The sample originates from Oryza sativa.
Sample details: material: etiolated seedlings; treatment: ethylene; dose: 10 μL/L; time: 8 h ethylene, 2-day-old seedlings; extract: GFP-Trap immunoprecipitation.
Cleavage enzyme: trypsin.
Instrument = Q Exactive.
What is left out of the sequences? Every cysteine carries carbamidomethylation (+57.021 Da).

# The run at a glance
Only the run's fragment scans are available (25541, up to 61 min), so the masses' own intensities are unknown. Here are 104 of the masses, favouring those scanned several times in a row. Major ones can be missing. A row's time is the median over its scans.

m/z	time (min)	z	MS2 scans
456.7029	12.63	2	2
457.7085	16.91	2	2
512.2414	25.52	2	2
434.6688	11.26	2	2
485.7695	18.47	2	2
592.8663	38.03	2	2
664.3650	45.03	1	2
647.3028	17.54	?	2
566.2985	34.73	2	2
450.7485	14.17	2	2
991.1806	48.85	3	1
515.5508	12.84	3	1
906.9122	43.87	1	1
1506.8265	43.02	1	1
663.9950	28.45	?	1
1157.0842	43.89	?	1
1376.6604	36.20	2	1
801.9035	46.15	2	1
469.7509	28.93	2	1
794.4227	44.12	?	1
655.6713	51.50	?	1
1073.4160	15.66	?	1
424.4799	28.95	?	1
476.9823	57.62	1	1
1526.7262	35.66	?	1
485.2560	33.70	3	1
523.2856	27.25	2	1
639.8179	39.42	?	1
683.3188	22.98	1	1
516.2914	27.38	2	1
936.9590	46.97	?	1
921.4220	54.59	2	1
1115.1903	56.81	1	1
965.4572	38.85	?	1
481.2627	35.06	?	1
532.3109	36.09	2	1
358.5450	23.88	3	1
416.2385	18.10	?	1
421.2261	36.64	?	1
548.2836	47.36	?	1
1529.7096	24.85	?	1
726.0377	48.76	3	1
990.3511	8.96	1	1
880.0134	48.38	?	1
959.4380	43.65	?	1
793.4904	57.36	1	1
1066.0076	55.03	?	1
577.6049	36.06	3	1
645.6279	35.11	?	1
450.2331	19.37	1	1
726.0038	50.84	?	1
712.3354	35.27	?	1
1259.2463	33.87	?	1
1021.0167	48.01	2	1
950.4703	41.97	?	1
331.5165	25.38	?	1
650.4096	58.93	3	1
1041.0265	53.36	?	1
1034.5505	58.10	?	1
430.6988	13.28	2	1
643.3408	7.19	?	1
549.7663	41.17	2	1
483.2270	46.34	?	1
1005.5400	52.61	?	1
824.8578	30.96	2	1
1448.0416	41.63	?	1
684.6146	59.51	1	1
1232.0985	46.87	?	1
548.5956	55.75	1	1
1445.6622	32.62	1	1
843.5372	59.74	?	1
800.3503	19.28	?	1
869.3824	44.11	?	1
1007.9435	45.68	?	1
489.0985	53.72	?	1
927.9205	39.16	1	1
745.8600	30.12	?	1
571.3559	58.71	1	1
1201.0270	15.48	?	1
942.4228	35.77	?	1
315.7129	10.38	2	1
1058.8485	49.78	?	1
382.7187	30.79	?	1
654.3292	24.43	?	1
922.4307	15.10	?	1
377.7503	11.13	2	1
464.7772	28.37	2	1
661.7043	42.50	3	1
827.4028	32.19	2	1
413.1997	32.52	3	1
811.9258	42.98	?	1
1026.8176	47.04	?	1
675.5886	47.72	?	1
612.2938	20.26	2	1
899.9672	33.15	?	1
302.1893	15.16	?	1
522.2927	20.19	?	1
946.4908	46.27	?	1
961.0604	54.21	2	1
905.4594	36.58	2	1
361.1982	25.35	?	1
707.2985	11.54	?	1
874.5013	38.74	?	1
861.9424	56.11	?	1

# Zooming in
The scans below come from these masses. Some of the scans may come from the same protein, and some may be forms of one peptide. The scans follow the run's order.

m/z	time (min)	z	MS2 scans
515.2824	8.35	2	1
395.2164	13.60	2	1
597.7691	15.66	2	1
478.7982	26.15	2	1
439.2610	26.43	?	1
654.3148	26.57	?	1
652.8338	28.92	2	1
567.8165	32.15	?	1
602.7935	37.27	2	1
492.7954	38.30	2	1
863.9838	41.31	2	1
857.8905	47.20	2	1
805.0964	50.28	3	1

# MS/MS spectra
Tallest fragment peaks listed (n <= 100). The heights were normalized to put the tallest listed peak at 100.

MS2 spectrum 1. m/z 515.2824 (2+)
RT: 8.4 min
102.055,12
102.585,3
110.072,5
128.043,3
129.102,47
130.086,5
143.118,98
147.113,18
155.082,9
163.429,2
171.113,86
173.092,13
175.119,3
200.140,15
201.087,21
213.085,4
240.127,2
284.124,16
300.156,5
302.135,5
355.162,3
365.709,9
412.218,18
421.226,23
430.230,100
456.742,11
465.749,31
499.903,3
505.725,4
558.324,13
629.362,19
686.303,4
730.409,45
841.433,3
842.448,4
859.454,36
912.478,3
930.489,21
Assignment: VAETAKPGEK
How sure: secure, 99%
From: Succinate dehydrogenase [ubiquinone] flavoprotein subunit, mitochondrial (SDH1, Q6ZDY8)
Ions assigned:
y(4)+	430.230
a(2)+	143.118
b(2)+	171.113
y(1)-H2O+	129.102
y(7)+	730.409
y(8)+	859.454
y(9)++	465.749
y(8)-H2O++	421.226
y(9)+	930.489
AE internal	201.087
y(6)+	629.362
y(1)+	147.113
y(4)-H2O+	412.218
PGE internal	284.124
AK internal	200.140
TA internal	173.092
y(5)+	558.324
imm(E)	102.055
y(9)-H2O++	456.742
PG internal	155.082
y(7)++	365.709
y(1)-NH3+	130.086
AET internal	302.135
b(3)+	300.156
y(9)-H2O+	912.478

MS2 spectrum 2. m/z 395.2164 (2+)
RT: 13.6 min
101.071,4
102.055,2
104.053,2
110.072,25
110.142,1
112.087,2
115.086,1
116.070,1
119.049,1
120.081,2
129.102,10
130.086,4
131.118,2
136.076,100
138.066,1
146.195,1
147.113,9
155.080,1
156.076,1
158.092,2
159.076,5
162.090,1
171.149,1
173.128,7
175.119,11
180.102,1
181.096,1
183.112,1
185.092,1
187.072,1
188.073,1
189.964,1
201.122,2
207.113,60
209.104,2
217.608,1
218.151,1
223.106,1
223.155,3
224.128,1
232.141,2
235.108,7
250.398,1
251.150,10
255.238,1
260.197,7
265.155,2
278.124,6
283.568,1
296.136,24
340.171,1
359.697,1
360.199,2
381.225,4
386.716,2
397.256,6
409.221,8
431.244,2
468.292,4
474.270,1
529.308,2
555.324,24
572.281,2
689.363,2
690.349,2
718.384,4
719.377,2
Assignment: AYSAHLK
How sure: secure, 99%
From: Small ribosomal subunit protein eS19 (RPS19A, P40978)
Ions assigned:
imm(Y)	136.076
a(2)+	207.113
imm(H)	110.072
y(5)+	555.324
SAH internal	296.136
HL internal	251.150
y(1)-H2O+	129.102
y(1)+	147.113
SAHL internal	409.221
y(2)+	260.197
b(2)+	235.108
y(3)+	397.256
SAH-H2O internal	278.124
SA internal	159.076
y(1)-NH3+	130.086
y(6)+	718.384
y(4)+	468.292
HL-CO internal	223.155
AH internal	209.104
y(6)++	359.697

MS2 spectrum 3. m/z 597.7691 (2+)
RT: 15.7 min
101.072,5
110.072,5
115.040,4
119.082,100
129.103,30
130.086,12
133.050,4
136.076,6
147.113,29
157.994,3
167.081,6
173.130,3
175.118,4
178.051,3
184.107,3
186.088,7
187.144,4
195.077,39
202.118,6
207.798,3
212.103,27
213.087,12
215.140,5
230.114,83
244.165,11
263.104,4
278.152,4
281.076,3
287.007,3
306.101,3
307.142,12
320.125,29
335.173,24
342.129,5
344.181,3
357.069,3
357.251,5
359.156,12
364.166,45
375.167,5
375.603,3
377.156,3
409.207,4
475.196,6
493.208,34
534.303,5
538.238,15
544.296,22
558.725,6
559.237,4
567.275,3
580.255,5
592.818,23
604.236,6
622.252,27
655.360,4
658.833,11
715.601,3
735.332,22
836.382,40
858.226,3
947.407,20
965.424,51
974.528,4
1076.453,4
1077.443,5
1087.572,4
Assignment: TQETLEEGCK
How sure: secure, 99%
From: Succinate dehydrogenase [ubiquinone] flavoprotein subunit, mitochondrial (SDH1, Q6ZDY8)
Ions assigned:
b(2)+	230.114
y(8)+	965.424
y(3)+	364.166
y(7)+	836.382
y(4)+	493.208
y(1)-H2O+	129.103
y(1)+	147.113
y(5)+	622.252
b(2)-H2O+	212.103
y(6)+	735.332
y(8)-H2O+	947.407
y(9)-H2O++	538.238
y(2)+	307.142
b(3)+	359.156
b(2)-NH3+	213.087
y(1)-NH3+	130.086
y(4)-H2O+	475.196
y(5)-H2O+	604.236
a(2)+	202.118
TL internal	215.140
b(3)-NH3+	342.129
imm(Q)	101.072
TL-CO internal	187.144
y(9)-NH3+	1076.453
ETL internal	344.181

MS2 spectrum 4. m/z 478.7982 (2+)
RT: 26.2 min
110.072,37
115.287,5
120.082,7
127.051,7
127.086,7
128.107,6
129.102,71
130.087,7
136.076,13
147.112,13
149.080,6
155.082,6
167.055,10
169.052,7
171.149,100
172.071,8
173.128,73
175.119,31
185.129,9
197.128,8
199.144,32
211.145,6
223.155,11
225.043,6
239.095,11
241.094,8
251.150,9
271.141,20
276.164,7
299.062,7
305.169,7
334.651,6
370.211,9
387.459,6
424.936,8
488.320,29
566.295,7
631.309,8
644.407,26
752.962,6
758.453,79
Assignment: VVNGVVITR
How sure: secure, 99%
From: Os03g0418800 protein (Os03g0418800, A0A0P0VYT3)
Ions assigned:
a(2)+	171.149
y(7)+	758.453
b(2)+	199.144
y(1)+	175.119
y(4)+	488.320
y(6)+	644.407
VNG internal	271.141
b(4)+	370.211
NG internal	172.071
y(2)+	276.164

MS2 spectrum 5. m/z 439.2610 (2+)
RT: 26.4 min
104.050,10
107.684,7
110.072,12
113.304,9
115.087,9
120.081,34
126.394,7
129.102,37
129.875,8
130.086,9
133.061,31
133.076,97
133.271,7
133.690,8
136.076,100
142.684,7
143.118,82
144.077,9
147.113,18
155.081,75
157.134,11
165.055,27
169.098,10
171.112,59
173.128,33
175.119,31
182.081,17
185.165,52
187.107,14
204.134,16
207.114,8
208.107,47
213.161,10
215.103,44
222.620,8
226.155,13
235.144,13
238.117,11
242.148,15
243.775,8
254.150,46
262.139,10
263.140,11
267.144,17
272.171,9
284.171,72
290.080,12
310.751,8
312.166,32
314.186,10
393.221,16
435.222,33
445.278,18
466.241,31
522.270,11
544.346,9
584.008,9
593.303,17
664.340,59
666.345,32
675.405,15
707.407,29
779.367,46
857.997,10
Assignment: VAYVLQGK
How sure: secure, 98%
From: Os05g0116000 protein (Os05g0116000, Q65XA1)
Ions assigned:
imm(Y)	136.076
a(2)+	143.118
b(2)+	171.112
y(1)-H2O+	129.102
y(6)+	707.407
y(1)+	147.113
y(4)+	445.278
y(2)+	204.134
y(2)-NH3+	187.107
y(1)-NH3+	130.086
y(5)+	544.346

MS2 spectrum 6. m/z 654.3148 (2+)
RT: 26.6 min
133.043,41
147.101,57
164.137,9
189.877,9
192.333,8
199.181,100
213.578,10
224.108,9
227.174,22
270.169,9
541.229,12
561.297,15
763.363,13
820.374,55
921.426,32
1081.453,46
Assignment: LICTGSDDASLR
How sure: probable, 90%
From: Uncharacterized protein (OsJ_12146, B9FAN2)
Ions assigned:
a(2)+	199.181
y(8)+	820.374
y(10)+	1081.453
imm(C(cam))	133.043
y(9)+	921.426
b(2)+	227.174
y(5)+	561.297
y(7)+	763.363
y(10)++	541.229

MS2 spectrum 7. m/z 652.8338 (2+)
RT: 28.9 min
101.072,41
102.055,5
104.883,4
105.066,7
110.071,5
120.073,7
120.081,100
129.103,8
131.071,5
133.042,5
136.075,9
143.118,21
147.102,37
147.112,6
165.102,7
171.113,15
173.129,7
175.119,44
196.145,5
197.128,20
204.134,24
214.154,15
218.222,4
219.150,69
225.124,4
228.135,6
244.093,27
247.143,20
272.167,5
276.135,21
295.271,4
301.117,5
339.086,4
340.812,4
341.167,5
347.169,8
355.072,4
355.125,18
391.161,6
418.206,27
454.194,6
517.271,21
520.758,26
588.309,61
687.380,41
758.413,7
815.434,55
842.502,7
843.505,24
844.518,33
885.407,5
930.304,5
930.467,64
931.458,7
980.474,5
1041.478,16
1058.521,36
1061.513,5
Assignment: VFQDGAVAVAGDR
How sure: secure, 99%
From: Amidohydrolase family protein, expressed (LOC_Os12g28270, Q2QRA2)
Ions assigned:
imm(F)	120.081
a(2)+	219.150
y(10)+	930.467
y(6)+	588.309
y(9)+	815.434
y(1)+	175.119
y(7)+	687.380
imm(Q)	101.072
y(11)+	1058.521
QD internal	244.093
y(4)+	418.206
y(11)-H2O++	520.758
AV-CO internal	143.118
FQ internal	276.135
y(5)+	517.271
b(2)+	247.143
y(11)-NH3+	1041.478
AV internal	171.113
y(3)+	347.169
y(8)+	758.413
GAV internal	228.135
FQD internal	391.161
QDG internal	301.117

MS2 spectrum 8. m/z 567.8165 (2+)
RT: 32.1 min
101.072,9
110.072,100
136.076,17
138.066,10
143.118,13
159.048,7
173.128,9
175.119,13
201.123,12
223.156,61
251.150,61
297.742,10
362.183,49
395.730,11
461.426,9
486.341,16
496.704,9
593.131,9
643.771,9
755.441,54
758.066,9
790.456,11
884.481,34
Assignment: HLEPGDVLVR
How sure: probable, 90%
From: PDZ domain-containing protein (OsJ_08121, B9F2C1)
Ions assigned:
imm(H)	110.072
a(2)+	223.156
b(2)+	251.150
y(7)+	755.441
b(3)-H2O+	362.183
y(8)+	884.481
y(4)+	486.341
y(1)+	175.119

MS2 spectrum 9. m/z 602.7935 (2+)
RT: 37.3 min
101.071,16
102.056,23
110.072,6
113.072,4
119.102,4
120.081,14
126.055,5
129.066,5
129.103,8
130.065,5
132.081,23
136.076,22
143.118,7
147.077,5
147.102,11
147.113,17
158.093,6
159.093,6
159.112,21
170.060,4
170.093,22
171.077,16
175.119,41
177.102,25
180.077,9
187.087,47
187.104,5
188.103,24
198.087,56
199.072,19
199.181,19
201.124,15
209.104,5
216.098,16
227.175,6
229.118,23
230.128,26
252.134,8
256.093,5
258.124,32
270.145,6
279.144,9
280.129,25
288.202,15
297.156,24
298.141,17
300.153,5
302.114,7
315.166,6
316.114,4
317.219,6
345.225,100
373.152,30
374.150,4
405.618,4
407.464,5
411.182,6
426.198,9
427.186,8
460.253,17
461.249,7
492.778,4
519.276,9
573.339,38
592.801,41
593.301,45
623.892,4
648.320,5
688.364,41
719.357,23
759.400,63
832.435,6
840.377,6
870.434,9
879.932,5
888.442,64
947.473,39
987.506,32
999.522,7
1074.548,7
Assignment: AWDLAESDAVK
How sure: probable, 90%
From: Os05g0116000 protein (Os05g0116000, Q65XA1)
Ions assigned:
y(9)+	947.473
b(2)+	258.124
b(3)+	373.152
a(2)+	230.128
imm(E)	102.056
y(7)+	719.357
y(1)+	147.113
y(5)+	519.276
y(1)-H2O+	129.103
imm(W)	159.093
y(8)+	832.435
y(3)+	317.219
y(6)+	648.320

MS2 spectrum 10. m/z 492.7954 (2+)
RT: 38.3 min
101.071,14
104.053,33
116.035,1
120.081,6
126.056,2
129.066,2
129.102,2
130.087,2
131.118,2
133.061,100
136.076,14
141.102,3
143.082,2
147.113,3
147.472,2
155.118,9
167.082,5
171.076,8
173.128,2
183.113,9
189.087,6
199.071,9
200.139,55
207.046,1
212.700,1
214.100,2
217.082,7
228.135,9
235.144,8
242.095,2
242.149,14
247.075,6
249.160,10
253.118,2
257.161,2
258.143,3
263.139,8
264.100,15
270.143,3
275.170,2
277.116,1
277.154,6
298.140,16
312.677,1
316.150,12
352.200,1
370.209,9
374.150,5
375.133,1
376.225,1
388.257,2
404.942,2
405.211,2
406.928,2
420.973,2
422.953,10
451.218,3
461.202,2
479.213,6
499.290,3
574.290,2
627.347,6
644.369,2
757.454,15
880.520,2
Assignment: NILQQLQK
How sure: probable, 95%
From: Small ribosomal subunit protein eS19 (RPS19A, P40978)
Ions assigned:
a(2)+	200.139
y(6)+	757.454
imm(Q)	101.071
LQQ internal	370.209
b(2)+	228.135
y(5)-NH3+	627.347
y(1)+	147.113
y(2)-NH3+	258.143
y(4)-NH3+	499.290
y(1)-H2O+	129.102
y(2)+	275.170
y(1)-NH3+	130.087
y(5)+	644.369
y(2)-H2O+	257.161
y(3)+	388.257

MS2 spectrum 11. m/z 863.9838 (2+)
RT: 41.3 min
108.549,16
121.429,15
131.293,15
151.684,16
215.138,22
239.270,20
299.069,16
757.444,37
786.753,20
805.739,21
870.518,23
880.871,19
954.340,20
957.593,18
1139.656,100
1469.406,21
Assignment: ITGTTNPTALPAETVLK
How sure: probable, 90%
From: Amidohydrolase family protein, expressed (LOC_Os12g28270, Q2QRA2)
Ions assigned:
y(11)+	1139.656
y(7)+	757.444
y(8)+	870.518
b(2)+	215.138

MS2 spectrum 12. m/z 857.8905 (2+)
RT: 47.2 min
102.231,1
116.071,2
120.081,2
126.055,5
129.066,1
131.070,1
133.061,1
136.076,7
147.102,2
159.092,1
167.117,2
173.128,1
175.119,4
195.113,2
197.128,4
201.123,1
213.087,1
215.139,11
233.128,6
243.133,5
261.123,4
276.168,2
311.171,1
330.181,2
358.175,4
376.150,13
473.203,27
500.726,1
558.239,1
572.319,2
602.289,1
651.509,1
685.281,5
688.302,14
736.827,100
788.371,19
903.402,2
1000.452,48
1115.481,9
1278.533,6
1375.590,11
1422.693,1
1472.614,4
Assignment: ELPPYDPDWYYTR
How sure: secure, 99%
From: Small ribosomal subunit protein eS19 (RPS19A, P40978)
Ions assigned:
y(11)++	736.827
y(7)+	1000.452
PPYD internal	473.203
y(5)+	788.371
y(10)++	688.302
PYD internal	376.150
a(2)+	215.139
y(10)+	1375.590
y(8)+	1115.481
imm(Y)	136.076
y(9)+	1278.533
PY-CO internal	233.128
b(2)+	243.133
PPYDPD internal	685.281
y(1)+	175.119
PPY internal	358.175
PY internal	261.123
PP internal	195.113
PP-CO internal	167.117
y(6)+	903.402
y(2)+	276.168
y(4)+	602.289
y(8)++	558.239
DP internal	213.087
y(7)++	500.726
imm(W)	159.092

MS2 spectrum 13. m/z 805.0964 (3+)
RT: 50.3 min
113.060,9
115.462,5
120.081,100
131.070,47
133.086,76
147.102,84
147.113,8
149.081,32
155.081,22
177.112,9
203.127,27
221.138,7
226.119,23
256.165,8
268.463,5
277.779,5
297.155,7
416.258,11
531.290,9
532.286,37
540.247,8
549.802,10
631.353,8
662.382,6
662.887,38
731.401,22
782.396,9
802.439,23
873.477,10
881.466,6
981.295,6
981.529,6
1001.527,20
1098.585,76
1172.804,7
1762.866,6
Assignment: IAAVGPSADVLSSFPGAAATVDLAGR
How sure: probable, 90%
From: Amidohydrolase family protein, expressed (LOC_Os12g28270, Q2QRA2)
Ions assigned:
imm(F)	120.081
y(12)+	1098.585
PGA internal	226.119
y(8)+	802.439
y(7)+	731.401
y(11)+	1001.527
y(4)+	416.258
y(12)++	549.802
y(9)+	873.477
b(9)+	782.396
y(5)+	531.290
b(3)+	256.165
PGAA internal	297.155
b(10)+	881.466

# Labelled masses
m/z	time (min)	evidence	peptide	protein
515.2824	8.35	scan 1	VAETAKPGEK	SDH1
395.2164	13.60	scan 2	AYSAHLK	RPS19A
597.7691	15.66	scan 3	TQETLEEGCK	SDH1
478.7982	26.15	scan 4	VVNGVVITR	Os03g0418800 protein (A0A0P0VYT3)
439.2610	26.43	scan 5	VAYVLQGK	Os05g0116000 protein (Q65XA1)
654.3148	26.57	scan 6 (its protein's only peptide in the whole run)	LICTGSDDASLR	Uncharacterized protein (B9FAN2) (rests on one peptide)
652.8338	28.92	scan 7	VFQDGAVAVAGDR	Amidohydrolase family protein, expressed (Q2QRA2)
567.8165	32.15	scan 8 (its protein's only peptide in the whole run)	HLEPGDVLVR	PDZ domain-containing protein (B9F2C1) (rests on one peptide)
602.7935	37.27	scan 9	AWDLAESDAVK	Os05g0116000 protein (Q65XA1)
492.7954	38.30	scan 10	NILQQLQK	RPS19A
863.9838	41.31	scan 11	ITGTTNPTALPAETVLK	Amidohydrolase family protein, expressed (Q2QRA2)
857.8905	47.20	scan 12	ELPPYDPDWYYTR	RPS19A
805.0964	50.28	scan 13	IAAVGPSADVLSSFPGAAATVDLAGR	Amidohydrolase family protein, expressed (Q2QRA2)

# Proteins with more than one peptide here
- Scans 1 and 3: 2 peptides of Succinate dehydrogenase [ubiquinone] flavoprotein subunit, mitochondrial (SDH1, Q6ZDY8). These scans cover residues 457-466 and 514-523 of its 630 residues.
- Scans 2, 10 and 12: 3 peptides of Small ribosomal subunit protein eS19 (RPS19A, P40978). These scans cover residues 20-26, 47-59 and 105-112 of its 146 residues.
- Scans 5 and 9: 2 peptides of Os05g0116000 protein (Os05g0116000, Q65XA1). These scans cover residues 61-68 and 152-162 of its 359 residues.
- Scans 7, 11 and 13: 3 peptides of Amidohydrolase family protein, expressed (LOC_Os12g28270, Q2QRA2). These scans cover residues 28-66 and 349-365 of its 471 residues.